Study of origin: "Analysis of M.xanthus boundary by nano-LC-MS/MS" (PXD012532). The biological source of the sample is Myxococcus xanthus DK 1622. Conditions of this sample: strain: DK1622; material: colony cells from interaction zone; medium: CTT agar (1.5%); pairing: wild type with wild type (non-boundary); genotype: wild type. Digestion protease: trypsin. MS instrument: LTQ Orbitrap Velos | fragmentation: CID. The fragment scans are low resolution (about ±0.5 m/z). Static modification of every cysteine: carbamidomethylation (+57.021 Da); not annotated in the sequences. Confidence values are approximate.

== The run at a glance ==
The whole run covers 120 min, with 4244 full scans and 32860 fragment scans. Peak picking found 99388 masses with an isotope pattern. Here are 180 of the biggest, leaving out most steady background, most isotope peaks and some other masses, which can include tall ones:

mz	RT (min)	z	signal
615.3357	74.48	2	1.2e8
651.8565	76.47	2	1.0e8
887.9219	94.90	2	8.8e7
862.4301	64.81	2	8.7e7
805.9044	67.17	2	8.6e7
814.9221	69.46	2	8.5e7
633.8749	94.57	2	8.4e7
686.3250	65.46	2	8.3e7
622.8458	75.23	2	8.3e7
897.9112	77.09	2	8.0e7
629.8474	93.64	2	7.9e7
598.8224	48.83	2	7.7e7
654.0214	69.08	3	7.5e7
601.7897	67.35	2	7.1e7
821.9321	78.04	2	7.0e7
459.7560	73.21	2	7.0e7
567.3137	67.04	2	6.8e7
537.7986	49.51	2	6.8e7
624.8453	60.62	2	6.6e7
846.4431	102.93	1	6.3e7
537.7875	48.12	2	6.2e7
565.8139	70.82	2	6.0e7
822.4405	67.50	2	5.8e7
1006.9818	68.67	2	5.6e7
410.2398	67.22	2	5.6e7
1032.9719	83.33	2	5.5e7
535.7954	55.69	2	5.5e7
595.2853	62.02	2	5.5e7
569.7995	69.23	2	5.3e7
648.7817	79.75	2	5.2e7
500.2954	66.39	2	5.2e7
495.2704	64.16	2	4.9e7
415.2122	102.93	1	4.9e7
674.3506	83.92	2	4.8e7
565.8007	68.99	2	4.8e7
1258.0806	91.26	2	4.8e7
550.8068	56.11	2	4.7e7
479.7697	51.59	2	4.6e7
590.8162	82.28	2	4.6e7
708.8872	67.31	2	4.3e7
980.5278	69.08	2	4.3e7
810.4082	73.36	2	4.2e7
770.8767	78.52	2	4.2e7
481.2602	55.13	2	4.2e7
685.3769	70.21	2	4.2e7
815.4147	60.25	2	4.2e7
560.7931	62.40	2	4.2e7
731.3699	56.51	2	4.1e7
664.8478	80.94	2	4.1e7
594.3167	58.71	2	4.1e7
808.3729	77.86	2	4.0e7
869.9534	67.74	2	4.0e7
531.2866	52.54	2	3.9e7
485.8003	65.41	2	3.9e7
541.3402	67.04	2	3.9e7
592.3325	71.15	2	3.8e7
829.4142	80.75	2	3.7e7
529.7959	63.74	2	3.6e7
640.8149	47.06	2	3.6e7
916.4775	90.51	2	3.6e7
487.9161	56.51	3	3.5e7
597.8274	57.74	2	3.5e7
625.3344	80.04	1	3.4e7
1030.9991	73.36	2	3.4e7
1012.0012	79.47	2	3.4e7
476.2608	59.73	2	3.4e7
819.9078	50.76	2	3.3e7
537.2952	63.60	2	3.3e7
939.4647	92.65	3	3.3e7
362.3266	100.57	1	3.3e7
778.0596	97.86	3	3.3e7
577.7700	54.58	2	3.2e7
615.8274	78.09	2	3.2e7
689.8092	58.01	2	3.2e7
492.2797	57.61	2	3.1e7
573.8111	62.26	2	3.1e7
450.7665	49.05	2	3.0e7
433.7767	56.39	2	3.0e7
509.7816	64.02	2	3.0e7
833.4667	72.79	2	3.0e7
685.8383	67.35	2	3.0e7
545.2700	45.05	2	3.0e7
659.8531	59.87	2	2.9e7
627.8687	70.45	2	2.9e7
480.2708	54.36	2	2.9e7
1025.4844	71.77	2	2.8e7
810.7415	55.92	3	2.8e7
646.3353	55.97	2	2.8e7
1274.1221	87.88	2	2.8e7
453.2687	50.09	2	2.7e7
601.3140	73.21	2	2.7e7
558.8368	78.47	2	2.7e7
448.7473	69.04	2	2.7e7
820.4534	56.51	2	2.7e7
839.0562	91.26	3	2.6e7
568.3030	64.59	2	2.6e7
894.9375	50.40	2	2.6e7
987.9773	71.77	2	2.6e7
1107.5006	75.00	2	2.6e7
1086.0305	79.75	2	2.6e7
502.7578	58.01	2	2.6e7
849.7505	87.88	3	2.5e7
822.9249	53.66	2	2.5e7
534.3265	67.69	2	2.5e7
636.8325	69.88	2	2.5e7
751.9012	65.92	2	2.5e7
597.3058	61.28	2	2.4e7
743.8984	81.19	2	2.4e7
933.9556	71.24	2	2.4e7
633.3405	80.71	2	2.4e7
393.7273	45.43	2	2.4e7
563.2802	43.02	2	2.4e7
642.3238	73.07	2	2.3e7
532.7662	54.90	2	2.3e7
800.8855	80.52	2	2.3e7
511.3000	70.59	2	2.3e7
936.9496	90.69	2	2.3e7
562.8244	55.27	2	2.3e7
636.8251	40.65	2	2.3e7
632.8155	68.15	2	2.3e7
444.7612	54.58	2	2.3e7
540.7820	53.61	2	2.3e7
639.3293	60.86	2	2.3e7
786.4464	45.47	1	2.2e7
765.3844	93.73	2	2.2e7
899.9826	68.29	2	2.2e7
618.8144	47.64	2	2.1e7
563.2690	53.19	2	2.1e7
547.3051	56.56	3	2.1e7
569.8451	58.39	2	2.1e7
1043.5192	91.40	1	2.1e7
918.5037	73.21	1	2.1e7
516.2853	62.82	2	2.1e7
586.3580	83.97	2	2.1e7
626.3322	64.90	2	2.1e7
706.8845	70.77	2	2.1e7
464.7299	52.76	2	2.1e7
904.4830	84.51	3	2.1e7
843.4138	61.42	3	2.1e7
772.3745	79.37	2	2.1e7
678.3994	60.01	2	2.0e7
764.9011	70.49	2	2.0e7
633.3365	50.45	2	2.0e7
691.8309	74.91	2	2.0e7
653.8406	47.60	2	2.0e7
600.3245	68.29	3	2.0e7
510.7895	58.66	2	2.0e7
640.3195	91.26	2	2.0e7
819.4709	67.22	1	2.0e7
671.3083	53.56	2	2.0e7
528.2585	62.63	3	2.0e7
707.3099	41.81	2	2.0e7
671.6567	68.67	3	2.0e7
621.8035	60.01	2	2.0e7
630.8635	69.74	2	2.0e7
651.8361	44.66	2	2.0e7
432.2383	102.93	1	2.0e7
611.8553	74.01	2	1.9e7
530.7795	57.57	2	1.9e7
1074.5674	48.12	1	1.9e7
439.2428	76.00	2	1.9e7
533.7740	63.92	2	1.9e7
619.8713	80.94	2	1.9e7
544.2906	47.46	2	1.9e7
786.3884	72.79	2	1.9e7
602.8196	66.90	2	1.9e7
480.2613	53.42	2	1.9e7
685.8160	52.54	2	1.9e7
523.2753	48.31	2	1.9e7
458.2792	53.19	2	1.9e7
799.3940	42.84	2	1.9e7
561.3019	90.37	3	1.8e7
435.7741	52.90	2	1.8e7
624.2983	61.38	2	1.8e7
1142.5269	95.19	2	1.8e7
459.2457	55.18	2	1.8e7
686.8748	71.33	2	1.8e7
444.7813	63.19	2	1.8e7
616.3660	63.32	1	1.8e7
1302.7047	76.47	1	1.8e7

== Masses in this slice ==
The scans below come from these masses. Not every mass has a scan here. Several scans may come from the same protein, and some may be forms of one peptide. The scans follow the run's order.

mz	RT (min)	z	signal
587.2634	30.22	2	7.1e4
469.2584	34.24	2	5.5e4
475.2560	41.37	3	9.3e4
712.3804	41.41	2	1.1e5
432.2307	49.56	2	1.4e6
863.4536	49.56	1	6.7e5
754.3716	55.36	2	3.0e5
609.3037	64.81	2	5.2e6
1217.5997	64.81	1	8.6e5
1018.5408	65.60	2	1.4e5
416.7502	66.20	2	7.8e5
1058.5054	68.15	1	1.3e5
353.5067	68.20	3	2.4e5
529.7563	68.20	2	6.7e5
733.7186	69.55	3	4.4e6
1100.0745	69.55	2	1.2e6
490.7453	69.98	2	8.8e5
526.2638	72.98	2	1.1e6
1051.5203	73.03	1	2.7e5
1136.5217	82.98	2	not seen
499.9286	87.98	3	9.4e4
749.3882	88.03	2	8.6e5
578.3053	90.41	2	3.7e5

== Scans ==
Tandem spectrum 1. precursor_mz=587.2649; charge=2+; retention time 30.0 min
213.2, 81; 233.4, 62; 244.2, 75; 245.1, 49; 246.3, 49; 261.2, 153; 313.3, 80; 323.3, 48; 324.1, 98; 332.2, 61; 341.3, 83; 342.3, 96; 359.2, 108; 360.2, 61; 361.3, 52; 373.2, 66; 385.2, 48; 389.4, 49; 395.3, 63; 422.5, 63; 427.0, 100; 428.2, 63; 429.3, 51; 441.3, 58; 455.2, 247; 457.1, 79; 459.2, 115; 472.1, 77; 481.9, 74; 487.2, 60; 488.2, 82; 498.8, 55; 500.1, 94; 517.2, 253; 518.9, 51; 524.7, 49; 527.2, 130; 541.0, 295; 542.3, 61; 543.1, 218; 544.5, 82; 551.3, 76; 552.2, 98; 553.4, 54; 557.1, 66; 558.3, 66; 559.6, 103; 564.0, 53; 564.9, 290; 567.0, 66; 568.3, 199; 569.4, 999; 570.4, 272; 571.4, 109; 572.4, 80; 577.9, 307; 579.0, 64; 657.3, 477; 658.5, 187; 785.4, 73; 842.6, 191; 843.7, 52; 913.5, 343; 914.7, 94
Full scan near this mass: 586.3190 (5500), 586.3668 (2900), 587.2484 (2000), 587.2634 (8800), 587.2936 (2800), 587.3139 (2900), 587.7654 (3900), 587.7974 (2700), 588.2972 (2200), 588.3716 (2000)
What each peak is:
mz,ion
657.3,y6
913.5,y9
577.9,p-H2O^2
517.2,b5
658.5,y6 M+1
261.2,b2
359.2,y3
500.1,b5-NH3
785.4,y7
332.2,b3
Match: MEAGQPNSPDK
Reliability: secure, 99%

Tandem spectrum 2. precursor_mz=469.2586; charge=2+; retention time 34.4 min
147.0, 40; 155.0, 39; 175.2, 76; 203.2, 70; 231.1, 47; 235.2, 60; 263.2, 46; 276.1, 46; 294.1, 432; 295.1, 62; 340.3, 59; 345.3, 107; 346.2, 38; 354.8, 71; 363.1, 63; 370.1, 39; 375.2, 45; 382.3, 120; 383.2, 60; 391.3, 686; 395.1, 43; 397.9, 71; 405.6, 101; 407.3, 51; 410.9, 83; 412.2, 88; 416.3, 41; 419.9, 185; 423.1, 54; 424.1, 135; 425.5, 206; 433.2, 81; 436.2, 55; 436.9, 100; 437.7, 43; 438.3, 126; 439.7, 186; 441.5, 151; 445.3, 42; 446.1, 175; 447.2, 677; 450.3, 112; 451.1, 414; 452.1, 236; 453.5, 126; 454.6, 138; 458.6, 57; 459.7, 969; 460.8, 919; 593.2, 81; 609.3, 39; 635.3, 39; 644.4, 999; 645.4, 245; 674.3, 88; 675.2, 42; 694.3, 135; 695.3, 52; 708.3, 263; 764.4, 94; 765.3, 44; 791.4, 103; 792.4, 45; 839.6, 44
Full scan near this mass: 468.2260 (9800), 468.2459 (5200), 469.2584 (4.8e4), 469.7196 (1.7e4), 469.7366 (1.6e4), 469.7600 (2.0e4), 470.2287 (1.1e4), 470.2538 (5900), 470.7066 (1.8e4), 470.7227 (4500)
What each peak is:
mz,ion
644.4,y6
391.3,y7^2 or b4
294.1,b3
645.4,y6 M+1
419.9,y8^2
450.3,a5
345.3,y3
791.4,b8
764.4,y7-NH3
674.3,b7-H2O
410.9,y8-H2O^2
593.2,b6
276.1,b3-H2O
792.4,b8 M+1
765.3,y7-NH3 M+1
675.2,b7-H2O M+1
147.0,y1
Match: VGHPSDVVK
Reliability: secure, 99%

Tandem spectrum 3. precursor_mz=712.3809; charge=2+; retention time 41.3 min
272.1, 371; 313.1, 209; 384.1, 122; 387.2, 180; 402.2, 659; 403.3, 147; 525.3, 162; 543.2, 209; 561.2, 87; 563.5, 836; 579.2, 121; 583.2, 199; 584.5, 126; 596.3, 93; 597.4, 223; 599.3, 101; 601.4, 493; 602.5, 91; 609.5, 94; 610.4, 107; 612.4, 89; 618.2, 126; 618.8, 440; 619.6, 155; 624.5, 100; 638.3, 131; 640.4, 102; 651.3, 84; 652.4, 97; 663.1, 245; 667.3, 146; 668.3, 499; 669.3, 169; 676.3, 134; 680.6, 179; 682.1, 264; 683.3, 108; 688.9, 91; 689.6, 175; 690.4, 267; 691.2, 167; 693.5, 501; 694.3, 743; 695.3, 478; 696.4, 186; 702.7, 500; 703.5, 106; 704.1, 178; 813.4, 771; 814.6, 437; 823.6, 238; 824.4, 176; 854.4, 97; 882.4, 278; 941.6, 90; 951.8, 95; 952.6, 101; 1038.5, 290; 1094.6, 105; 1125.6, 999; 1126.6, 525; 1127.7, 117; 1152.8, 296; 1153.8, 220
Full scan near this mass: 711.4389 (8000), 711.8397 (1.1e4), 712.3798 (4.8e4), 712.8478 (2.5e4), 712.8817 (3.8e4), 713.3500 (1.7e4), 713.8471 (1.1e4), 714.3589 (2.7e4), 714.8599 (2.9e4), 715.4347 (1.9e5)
What each peak is:
mz,ion
1125.6,y10
563.5,y10^2
813.4,y7
1126.6,y10 M+1
601.4,y5
814.6,y7 M+1
272.1,y2
1152.8,b11
690.4,b7-H2O
663.1,y12^2
823.6,b8
1153.8,b11 M+1
384.1,y3-NH3
602.5,y5 M+1
941.6,y8
Match: VAQPSKPDISEPR
Reliability: secure, 99%

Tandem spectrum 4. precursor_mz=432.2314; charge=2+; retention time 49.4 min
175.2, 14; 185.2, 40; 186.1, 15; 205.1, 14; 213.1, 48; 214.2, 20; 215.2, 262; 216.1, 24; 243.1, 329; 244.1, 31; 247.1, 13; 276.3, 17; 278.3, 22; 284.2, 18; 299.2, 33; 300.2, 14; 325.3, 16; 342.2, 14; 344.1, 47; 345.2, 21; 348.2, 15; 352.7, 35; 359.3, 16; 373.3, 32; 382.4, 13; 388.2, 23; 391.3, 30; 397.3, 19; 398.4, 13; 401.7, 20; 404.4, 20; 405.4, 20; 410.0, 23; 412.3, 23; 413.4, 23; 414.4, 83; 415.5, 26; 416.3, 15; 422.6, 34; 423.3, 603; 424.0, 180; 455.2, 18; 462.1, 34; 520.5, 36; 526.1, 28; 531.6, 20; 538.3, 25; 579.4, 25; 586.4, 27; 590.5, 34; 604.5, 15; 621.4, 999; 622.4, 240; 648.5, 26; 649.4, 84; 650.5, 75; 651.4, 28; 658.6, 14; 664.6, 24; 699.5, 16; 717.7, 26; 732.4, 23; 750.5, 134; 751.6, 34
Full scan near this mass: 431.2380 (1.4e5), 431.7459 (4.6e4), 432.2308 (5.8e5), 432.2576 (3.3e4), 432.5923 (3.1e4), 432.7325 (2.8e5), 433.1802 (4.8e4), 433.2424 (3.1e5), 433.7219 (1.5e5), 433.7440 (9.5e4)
What each peak is:
mz,ion
621.4,y5
423.3,p-H2O^2
243.1,b2
215.2,a2
622.4,y5 M+1
424.0,p-NH3^2
750.5,y6
344.1,b3
520.5,y4
751.6,y6 M+1
373.3,y3-H2O
391.3,y3
586.4,b5
732.4,y6-H2O
278.3,y2
Match: LETELMK
Reliability: secure, 98%

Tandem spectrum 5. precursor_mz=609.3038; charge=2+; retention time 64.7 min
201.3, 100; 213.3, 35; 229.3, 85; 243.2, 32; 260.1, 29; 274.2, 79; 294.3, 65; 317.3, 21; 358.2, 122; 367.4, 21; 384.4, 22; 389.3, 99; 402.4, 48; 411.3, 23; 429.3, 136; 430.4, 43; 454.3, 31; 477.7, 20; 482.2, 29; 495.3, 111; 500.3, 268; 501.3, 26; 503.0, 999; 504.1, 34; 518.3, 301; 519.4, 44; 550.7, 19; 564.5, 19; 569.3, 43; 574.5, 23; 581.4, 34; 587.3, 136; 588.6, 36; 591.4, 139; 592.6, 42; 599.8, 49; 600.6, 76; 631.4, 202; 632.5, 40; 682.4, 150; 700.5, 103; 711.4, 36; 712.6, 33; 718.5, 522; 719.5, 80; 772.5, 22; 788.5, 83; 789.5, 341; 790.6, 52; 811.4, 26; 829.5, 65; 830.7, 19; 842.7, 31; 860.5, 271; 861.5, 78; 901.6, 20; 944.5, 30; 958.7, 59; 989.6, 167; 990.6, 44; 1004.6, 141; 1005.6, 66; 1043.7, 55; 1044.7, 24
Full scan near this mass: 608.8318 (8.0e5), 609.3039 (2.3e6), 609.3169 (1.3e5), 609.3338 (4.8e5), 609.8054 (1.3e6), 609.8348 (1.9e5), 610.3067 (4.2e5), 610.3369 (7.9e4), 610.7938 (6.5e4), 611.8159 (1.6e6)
What each peak is:
mz,ion
718.5,y6
789.5,y7
518.3,y4
860.5,y8
500.3,b5
631.4,y5
989.6,y9
682.4,b7-H2O
587.3,b6
429.3,b4
358.2,b3
495.3,y9^2
700.5,b7
201.3,a2
389.3,y3
229.3,b2
719.5,y6 M+1
274.2,y2
861.5,y8 M+1
829.5,b8
1043.7,b10
790.6,y7 M+1
519.4,y4 M+1
990.6,y9 M+1
569.3,b6-H2O
430.4,b4 M+1
632.5,y5 M+1
944.5,b9
482.2,b5-H2O
811.4,b8-H2O
1044.7,b10 M+1
411.3,b4-H2O
772.5,y7-NH3
830.7,b8 M+1
Match: DLEAASLEDVR
Reliability: secure, 99%

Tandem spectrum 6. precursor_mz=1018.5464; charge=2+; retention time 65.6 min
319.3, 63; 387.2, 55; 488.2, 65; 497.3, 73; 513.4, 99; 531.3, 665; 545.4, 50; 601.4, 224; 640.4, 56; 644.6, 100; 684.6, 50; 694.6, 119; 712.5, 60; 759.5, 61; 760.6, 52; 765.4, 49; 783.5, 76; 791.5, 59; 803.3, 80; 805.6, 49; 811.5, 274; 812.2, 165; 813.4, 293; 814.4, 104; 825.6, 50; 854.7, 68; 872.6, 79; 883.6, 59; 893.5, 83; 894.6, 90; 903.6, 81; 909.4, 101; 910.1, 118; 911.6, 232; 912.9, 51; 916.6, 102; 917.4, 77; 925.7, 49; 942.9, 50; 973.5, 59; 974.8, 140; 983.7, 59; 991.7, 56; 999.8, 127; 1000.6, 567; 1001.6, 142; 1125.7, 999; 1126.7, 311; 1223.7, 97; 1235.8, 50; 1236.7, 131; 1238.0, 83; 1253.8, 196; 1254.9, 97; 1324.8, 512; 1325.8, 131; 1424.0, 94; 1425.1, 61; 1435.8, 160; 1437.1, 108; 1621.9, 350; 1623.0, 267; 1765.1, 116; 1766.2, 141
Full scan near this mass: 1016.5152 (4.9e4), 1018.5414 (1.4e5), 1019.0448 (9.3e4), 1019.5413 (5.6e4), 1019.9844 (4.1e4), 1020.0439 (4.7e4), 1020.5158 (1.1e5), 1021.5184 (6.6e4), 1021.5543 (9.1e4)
Against scan 3, this peptide measures about 612.33 Da heavier. Shared peaks include scan 3's y5, y7 and y10. Shifted by that mass: that scan's b8 to 1435.8 (b14 here), b11 to 1765.1 (b17 here).
What each peak is:
mz,ion
1125.7,y10
1324.8,y12
1621.9,y15
1126.7,y10 M+1
813.4,y7
811.5,y15^2
1623.0,y15 M+1
911.6,b9
601.4,y5
1253.8,y11
1435.8,b14
1766.2,b17 M+1
1325.8,y12 M+1
1236.7,y11-NH3
694.6,b7-H2O
1765.1,b17
814.4,y7 M+1
916.6,y17^2
1223.7,b12
1254.9,y11 M+1
1424.0,y13
894.6,b9-NH3
893.5,b9-H2O
783.5,b8
1425.1,y13 M+1
712.5,b7
883.6,a9
991.7,b10-NH3
1235.8,y11-H2O
684.6,a7
765.4,b8-H2O
Match: FGPLPTVAQPSKPDISEPR
Reliability: secure, 99%

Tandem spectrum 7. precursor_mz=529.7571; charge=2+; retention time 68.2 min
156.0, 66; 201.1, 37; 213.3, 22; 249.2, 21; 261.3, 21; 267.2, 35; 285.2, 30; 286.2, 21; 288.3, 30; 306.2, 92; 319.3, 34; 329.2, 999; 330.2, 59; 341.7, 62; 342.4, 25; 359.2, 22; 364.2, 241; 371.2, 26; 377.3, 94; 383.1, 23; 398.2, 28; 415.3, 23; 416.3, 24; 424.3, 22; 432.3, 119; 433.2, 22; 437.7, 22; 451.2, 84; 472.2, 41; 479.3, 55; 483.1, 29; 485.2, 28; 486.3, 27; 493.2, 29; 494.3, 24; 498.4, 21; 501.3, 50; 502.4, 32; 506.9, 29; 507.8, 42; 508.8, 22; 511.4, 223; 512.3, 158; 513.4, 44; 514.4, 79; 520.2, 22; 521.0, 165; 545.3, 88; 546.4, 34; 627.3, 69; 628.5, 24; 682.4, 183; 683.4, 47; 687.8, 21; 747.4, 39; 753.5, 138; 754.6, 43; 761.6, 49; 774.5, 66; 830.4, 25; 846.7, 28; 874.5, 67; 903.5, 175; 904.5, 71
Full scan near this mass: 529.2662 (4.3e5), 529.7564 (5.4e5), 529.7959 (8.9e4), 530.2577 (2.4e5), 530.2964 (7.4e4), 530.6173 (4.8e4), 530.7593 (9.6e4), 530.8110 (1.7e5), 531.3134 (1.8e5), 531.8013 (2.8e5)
What each peak is:
mz,ion
682.4,y5
903.5,b8
521.0,p-H2O^2
753.5,y6
432.3,y3
377.3,b4
306.2,b3
545.3,y4
451.2,y7^2
514.4,b5
904.5,b8 M+1
627.3,b6
774.5,b7
156.0,y1
683.4,y5 M+1
754.6,y6 M+1
267.2,y2-H2O
546.4,y4 M+1
288.3,b3-H2O
285.2,y2
628.5,b6 M+1
359.2,b4-H2O
433.2,y3 M+1
Match: TGFAHLFEH
Reliability: secure, 99%

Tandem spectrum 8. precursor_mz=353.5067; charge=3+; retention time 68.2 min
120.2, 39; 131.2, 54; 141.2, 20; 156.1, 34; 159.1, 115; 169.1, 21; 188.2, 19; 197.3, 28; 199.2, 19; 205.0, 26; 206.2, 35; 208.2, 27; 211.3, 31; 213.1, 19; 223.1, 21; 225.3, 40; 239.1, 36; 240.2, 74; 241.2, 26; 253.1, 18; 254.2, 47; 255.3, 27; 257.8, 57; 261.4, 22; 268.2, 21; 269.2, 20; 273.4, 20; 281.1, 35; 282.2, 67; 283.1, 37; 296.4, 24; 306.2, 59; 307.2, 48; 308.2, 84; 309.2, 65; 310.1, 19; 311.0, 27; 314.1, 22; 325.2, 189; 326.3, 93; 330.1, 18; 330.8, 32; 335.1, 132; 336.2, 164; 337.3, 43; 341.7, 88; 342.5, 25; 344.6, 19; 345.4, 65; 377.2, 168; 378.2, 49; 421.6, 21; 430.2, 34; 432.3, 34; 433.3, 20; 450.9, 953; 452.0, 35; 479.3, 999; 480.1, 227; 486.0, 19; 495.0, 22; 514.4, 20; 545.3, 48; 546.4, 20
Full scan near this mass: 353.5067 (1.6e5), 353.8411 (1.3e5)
The same neutral mass as scan 7, at another charge and at about the same time. Recurring here: that scan's b3, b5, y1, y3, y4 and y7^2.
What each peak is:
mz,ion
479.3,y8^2
450.9,y7^2
377.2,b4 or y6^2
159.1,b2
341.7,y5^2
306.2,b3
545.3,y4
120.2,imm F
432.3,y3
156.1,y1
514.4,b5
546.4,y4 M+1
Match: TGFAHLFEH
Reliability: secure, 99%

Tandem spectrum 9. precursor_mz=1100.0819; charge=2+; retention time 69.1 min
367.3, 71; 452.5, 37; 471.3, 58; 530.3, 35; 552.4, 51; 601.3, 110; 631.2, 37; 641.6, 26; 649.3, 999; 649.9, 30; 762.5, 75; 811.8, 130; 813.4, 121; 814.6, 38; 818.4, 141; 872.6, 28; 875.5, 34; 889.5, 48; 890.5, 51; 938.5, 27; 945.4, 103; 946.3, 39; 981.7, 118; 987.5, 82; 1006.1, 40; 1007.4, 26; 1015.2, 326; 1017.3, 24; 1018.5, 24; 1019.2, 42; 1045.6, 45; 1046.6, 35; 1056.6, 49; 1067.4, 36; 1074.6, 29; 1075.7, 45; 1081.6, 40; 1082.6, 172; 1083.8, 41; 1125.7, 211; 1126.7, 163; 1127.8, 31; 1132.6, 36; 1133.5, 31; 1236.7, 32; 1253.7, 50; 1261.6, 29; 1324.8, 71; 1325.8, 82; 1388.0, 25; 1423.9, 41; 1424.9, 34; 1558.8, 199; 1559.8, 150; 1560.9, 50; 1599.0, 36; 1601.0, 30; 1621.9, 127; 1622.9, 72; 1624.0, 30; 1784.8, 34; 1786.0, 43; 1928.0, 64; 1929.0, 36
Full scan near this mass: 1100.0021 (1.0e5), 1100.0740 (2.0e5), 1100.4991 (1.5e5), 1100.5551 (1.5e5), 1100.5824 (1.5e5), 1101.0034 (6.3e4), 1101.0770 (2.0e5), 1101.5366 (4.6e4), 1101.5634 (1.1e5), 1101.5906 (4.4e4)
Against scan 6, the neutral mass is about 163.07 Da heavier. Shared peaks include that scan's y5, y7, y10, y11, y12, y13, y15 and y15^2. Moved by the same mass: that scan's b7 to 875.5 (b8 here), b9 to 1074.6 (b10 here), b14 to 1599.0 (b15 here), b17 to 1928.0 (b18 here).
What each peak is:
mz,ion
1125.7,y10
1126.7,y10 M+1
811.8,y15^2
1621.9,y15
813.4,y7
601.3,y5
945.4,y18^2
1622.9,y15 M+1
1324.8,y12
1928.0,b18
471.3,y4-NH3
1253.7,y11
1056.6,b10-H2O
1423.9,y13
814.6,y7 M+1
1599.0,b15
1929.0,b18 M+1
875.5,b8
1424.9,y13 M+1
1236.7,y11-NH3
1074.6,b10
1018.5,y19^2
Match: YFGPLPTVAQPSKPDISEPR
Reliability: secure, 99%

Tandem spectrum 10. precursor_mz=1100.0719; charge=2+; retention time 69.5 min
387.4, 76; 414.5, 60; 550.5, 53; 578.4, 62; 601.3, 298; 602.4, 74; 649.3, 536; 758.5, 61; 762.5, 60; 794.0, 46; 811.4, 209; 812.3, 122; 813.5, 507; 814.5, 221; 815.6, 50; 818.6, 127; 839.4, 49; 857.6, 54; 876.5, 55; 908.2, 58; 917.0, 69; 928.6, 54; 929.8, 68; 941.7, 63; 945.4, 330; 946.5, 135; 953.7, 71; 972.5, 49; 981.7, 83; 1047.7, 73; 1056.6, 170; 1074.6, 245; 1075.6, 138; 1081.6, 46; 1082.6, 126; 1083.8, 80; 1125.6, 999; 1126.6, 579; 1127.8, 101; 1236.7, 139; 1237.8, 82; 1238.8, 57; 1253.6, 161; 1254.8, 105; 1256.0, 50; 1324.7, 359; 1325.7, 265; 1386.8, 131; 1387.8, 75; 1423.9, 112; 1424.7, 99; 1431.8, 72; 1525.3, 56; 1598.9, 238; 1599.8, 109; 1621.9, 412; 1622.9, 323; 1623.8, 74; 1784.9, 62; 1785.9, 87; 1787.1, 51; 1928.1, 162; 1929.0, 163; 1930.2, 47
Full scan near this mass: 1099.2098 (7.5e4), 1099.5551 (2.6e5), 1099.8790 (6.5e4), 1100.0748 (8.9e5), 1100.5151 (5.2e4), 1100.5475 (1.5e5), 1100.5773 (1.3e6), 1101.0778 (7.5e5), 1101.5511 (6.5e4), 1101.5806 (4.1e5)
The same precursor as scan 9 and at about the same time. The peaks in common include scan 9's y7, y10, y11, y12, y13, y15, y15^2 and y18^2.
What each peak is:
mz,ion
1125.6,y10
1126.6,y10 M+1
813.5,y7
1621.9,y15
1324.7,y12
945.4,y18^2
1622.9,y15 M+1
601.3,y5
1325.7,y12 M+1
1074.6,b10
1598.9,b15
814.5,y7 M+1
811.4,y15^2
1056.6,b10-H2O
1929.0,b18 M+1
1928.1,b18
1253.6,y11
1236.7,y11-NH3
1075.6,b10 M+1
946.5,b9
1386.8,b13
1423.9,y13
1599.8,b15 M+1
1424.7,y13 M+1
1237.8,y11-NH3 M+1
1387.8,b13 M+1
602.4,y5 M+1
941.7,y8
578.4,b5
758.5,b7-H2O
857.6,b8-H2O
928.6,b9-H2O
550.5,a5
Match: YFGPLPTVAQPSKPDISEPR
Reliability: secure, 99%

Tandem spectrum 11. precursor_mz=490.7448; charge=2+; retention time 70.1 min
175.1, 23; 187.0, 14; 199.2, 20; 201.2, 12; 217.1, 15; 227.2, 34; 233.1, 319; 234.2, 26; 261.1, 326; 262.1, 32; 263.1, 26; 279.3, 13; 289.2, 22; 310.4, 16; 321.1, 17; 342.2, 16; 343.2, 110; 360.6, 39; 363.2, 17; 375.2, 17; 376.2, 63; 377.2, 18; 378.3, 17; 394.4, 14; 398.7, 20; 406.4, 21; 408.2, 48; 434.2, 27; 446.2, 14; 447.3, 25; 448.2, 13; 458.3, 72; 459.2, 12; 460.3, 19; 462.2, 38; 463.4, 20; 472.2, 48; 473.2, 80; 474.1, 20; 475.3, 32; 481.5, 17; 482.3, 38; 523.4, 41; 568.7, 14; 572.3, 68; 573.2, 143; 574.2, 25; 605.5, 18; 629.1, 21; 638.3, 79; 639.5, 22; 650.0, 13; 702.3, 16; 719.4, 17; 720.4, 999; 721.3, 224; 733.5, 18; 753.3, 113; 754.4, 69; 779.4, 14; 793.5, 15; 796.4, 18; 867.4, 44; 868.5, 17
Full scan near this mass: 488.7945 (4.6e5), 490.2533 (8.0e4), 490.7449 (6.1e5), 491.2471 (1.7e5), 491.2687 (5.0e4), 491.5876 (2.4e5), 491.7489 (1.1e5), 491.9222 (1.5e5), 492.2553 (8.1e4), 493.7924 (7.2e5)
What each peak is:
mz,ion
720.4,y6
261.1,b2
233.1,a2
721.3,y6 M+1
573.2,y5
343.2,y3
638.3,b5
458.3,y4
408.2,b3
867.4,y7
523.4,b4
434.2,y7^2
574.2,y5 M+1
175.1,y1
639.5,b5 M+1
868.5,y7 M+1
459.2,y4 M+1
Match: LFFDDPAR
Reliability: secure, 99%

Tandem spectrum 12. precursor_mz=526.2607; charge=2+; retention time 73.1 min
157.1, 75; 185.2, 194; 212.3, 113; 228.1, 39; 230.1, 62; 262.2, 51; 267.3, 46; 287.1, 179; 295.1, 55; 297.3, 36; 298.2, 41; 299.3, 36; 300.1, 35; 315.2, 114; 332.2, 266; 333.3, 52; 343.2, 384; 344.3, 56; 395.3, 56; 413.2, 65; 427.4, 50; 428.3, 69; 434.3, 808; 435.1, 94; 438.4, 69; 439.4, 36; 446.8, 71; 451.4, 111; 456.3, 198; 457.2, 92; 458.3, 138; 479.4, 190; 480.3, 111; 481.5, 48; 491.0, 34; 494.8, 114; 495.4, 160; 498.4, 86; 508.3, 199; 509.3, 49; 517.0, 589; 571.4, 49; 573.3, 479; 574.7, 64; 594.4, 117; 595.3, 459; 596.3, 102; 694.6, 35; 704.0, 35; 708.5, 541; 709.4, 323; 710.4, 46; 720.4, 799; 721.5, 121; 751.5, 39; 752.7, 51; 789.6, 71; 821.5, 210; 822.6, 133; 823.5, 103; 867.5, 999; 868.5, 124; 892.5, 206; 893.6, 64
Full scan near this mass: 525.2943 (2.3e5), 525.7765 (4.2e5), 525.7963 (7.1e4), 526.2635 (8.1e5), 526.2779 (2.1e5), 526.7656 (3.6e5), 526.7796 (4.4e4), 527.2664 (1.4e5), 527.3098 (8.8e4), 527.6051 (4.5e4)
Relative to scan 11, the neutral mass is about 71.03 Da heavier. Recurring here: that scan's y3, y4, y5, y6, y7 and y7^2. Shifted by that mass: scan 11's b2 to 332.2 (b3 here), b3 to 479.4 (b4 here), b4 to 594.4 (b5 here).
What each peak is:
mz,ion
867.5,y7
434.3,y7^2
720.4,y6
517.0,p-H2O^2
573.3,y5
343.2,y3
332.2,b3
185.2,b2
479.4,b4
287.1,y5^2
458.3,y4
868.5,y7 M+1
721.5,y6 M+1
594.4,b5
315.2,b3-NH3
451.4,a4
228.1,y2-H2O
491.0,y8^2
Match: ALFFDDPAR
Reliability: secure, 99%

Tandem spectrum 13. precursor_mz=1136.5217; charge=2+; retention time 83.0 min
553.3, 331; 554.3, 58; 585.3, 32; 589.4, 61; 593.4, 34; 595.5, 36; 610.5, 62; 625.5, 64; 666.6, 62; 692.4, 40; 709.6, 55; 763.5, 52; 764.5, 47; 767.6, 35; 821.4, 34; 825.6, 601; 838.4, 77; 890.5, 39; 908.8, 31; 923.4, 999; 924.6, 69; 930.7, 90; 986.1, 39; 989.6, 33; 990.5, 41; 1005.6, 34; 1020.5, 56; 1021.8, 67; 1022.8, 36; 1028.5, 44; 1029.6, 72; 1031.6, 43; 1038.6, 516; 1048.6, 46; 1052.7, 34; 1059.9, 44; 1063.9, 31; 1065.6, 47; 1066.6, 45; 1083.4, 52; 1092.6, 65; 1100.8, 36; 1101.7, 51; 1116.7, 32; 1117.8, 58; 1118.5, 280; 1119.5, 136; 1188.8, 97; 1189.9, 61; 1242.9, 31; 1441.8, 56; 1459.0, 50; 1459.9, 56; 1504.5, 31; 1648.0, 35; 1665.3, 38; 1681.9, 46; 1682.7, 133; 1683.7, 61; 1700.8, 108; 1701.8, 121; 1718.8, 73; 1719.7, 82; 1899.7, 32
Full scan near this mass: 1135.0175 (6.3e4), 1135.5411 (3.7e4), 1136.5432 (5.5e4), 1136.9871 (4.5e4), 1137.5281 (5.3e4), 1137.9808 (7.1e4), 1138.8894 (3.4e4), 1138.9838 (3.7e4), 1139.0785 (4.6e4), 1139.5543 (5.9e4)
What each peak is:
mz,ion
553.3,y5
1700.8,b16-H2O
1188.8,y10
930.7,y8
1719.7,b16 M+1
1718.8,b16
625.5,b6
666.6,y6
1189.9,y10 M+1
554.3,y5 M+1
1459.9,y13 M+1
1441.8,y13-NH3
1083.4,b11
1459.0,y13
1065.6,b11-H2O
1059.9,y9
767.6,y7
1504.5,b14
Match: TGYTSDGMGNVEEYTIPAPLR isolated at M+1
Reliability: probable, 85%

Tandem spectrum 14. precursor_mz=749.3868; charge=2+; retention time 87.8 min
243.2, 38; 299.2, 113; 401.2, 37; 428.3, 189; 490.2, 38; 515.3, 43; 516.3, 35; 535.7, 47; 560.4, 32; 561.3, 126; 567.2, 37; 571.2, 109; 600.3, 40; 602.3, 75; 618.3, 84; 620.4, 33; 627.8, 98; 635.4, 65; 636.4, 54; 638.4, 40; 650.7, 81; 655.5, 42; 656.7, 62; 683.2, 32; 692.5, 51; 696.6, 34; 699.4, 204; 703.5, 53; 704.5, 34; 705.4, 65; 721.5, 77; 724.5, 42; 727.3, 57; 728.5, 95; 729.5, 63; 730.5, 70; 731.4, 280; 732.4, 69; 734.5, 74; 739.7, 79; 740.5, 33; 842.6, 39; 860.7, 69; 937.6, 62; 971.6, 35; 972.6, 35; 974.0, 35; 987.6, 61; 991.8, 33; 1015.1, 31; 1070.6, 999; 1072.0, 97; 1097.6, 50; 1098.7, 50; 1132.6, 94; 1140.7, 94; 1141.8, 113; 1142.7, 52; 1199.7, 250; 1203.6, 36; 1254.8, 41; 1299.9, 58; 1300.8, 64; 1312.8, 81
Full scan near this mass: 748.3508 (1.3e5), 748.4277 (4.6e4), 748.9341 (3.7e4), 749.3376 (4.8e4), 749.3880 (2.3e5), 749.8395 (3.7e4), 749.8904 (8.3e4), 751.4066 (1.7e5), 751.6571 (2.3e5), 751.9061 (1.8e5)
What each peak is:
mz,ion
1070.6,y9
1199.7,y10
428.3,b4
561.3,y5
299.2,b3
1312.8,y11
734.5,b7-NH3
730.5,y6-NH3
937.6,b8
692.5,y12^2
638.4,b6
490.2,y4
620.4,b6-H2O
Match: NALEPILWAEADR
Reliability: secure, 99%

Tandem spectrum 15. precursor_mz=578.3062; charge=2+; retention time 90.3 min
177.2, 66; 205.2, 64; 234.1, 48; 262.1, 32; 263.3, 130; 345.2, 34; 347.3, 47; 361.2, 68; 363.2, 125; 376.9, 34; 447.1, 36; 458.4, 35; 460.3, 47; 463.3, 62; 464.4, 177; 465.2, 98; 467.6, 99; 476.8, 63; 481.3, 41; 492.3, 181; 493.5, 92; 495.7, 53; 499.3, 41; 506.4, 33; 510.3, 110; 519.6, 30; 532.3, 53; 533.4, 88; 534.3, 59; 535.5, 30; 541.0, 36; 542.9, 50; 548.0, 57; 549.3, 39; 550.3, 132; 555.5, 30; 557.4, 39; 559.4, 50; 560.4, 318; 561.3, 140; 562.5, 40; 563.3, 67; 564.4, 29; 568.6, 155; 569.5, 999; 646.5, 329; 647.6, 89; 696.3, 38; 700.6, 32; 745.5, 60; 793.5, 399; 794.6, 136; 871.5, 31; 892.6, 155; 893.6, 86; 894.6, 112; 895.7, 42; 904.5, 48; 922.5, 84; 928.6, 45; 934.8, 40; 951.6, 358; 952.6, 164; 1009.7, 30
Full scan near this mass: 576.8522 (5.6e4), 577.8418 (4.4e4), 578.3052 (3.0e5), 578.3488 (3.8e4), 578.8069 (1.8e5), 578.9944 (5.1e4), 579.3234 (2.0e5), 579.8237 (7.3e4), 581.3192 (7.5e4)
What each peak is:
mz,ion
569.5,p-H2O^2
793.5,y7
951.6,y9
646.5,y6
492.3,b5-H2O
952.6,y9 M+1
794.6,y7 M+1
363.2,b4
894.6,y8
510.3,b5
647.6,y6 M+1
922.5,b9
563.3,b6-H2O
177.2,a2
205.2,b2
904.5,b9-H2O
347.3,y3
460.3,y4
895.7,y8 M+1
557.4,y5-H2O
696.3,b7
345.2,b4-H2O
262.1,b3
1009.7,b10
564.4,b6-H2O M+1
Match: GFGTFADLLSK
Reliability: secure, 99%

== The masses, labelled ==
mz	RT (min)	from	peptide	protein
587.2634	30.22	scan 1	MEAGQPNSPDK	Ribosomal protein S1 family protein (Q1D6H1)
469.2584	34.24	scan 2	VGHPSDVVK	Ribosomal protein S1 family protein (Q1D6H1)
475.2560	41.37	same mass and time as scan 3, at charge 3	VAQPSKPDISEPR	Peptidase, M16 (Pitrilysin) family (Q1DBU8)
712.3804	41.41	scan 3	VAQPSKPDISEPR	Peptidase, M16 (Pitrilysin) family (Q1DBU8)
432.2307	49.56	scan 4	LETELMK	Peptidase, M16 (Pitrilysin) family (Q1DBU8)
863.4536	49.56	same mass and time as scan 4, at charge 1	LETELMK	Peptidase, M16 (Pitrilysin) family (Q1DBU8)
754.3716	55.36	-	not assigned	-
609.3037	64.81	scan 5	DLEAASLEDVR	Peptidase, M16 (Pitrilysin) family (Q1DBU8)
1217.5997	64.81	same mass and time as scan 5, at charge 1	DLEAASLEDVR	Peptidase, M16 (Pitrilysin) family (Q1DBU8)
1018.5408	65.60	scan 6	FGPLPTVAQPSKPDISEPR	Peptidase, M16 (Pitrilysin) family (Q1DBU8)
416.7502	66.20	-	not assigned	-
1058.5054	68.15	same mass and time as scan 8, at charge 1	TGFAHLFEH	Peptidase, M16 (Pitrilysin) family (Q1DBU8)
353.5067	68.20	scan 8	TGFAHLFEH	Peptidase, M16 (Pitrilysin) family (Q1DBU8)
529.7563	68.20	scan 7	TGFAHLFEH	Peptidase, M16 (Pitrilysin) family (Q1DBU8)
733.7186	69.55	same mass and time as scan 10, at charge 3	YFGPLPTVAQPSKPDISEPR	Peptidase, M16 (Pitrilysin) family (Q1DBU8)
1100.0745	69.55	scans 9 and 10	YFGPLPTVAQPSKPDISEPR	Peptidase, M16 (Pitrilysin) family (Q1DBU8)
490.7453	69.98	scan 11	LFFDDPAR	Peptidase, M16 (Pitrilysin) family (Q1DBU8)
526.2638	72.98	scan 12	ALFFDDPAR	Peptidase, M16 (Pitrilysin) family (Q1DBU8)
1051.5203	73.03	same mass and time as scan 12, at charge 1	ALFFDDPAR	Peptidase, M16 (Pitrilysin) family (Q1DBU8)
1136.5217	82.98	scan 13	TGYTSDGMGNVEEYTIPAPLR isolated at M+1	Amidohydrolase-related domain-containing protein (Q1D0W2)
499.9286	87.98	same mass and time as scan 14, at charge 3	NALEPILWAEADR	Peptidase, M16 (Pitrilysin) family (Q1DBU8)
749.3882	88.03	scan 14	NALEPILWAEADR	Peptidase, M16 (Pitrilysin) family (Q1DBU8)
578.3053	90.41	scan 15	GFGTFADLLSK	Ribosomal protein S1 family protein (Q1D6H1)

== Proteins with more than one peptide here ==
- Scans 1, 2 and 15: 3 peptides of Ribosomal protein S1 family protein (MXAN_3559, Q1D6H1). These scans cover residues 280-288, 300-310 and 535-545 of its 548 residues.
- Scans 3, 4, 5, 6, 7, 8, 9, 10, 11, 12 and 14: 9 peptides of Peptidase, M16 (Pitrilysin) family (MXAN_1623, Q1DBU8). These scans cover residues 89-97, 140-152, 211-221, 253-272, 423-431 and 435-441 of its 478 residues.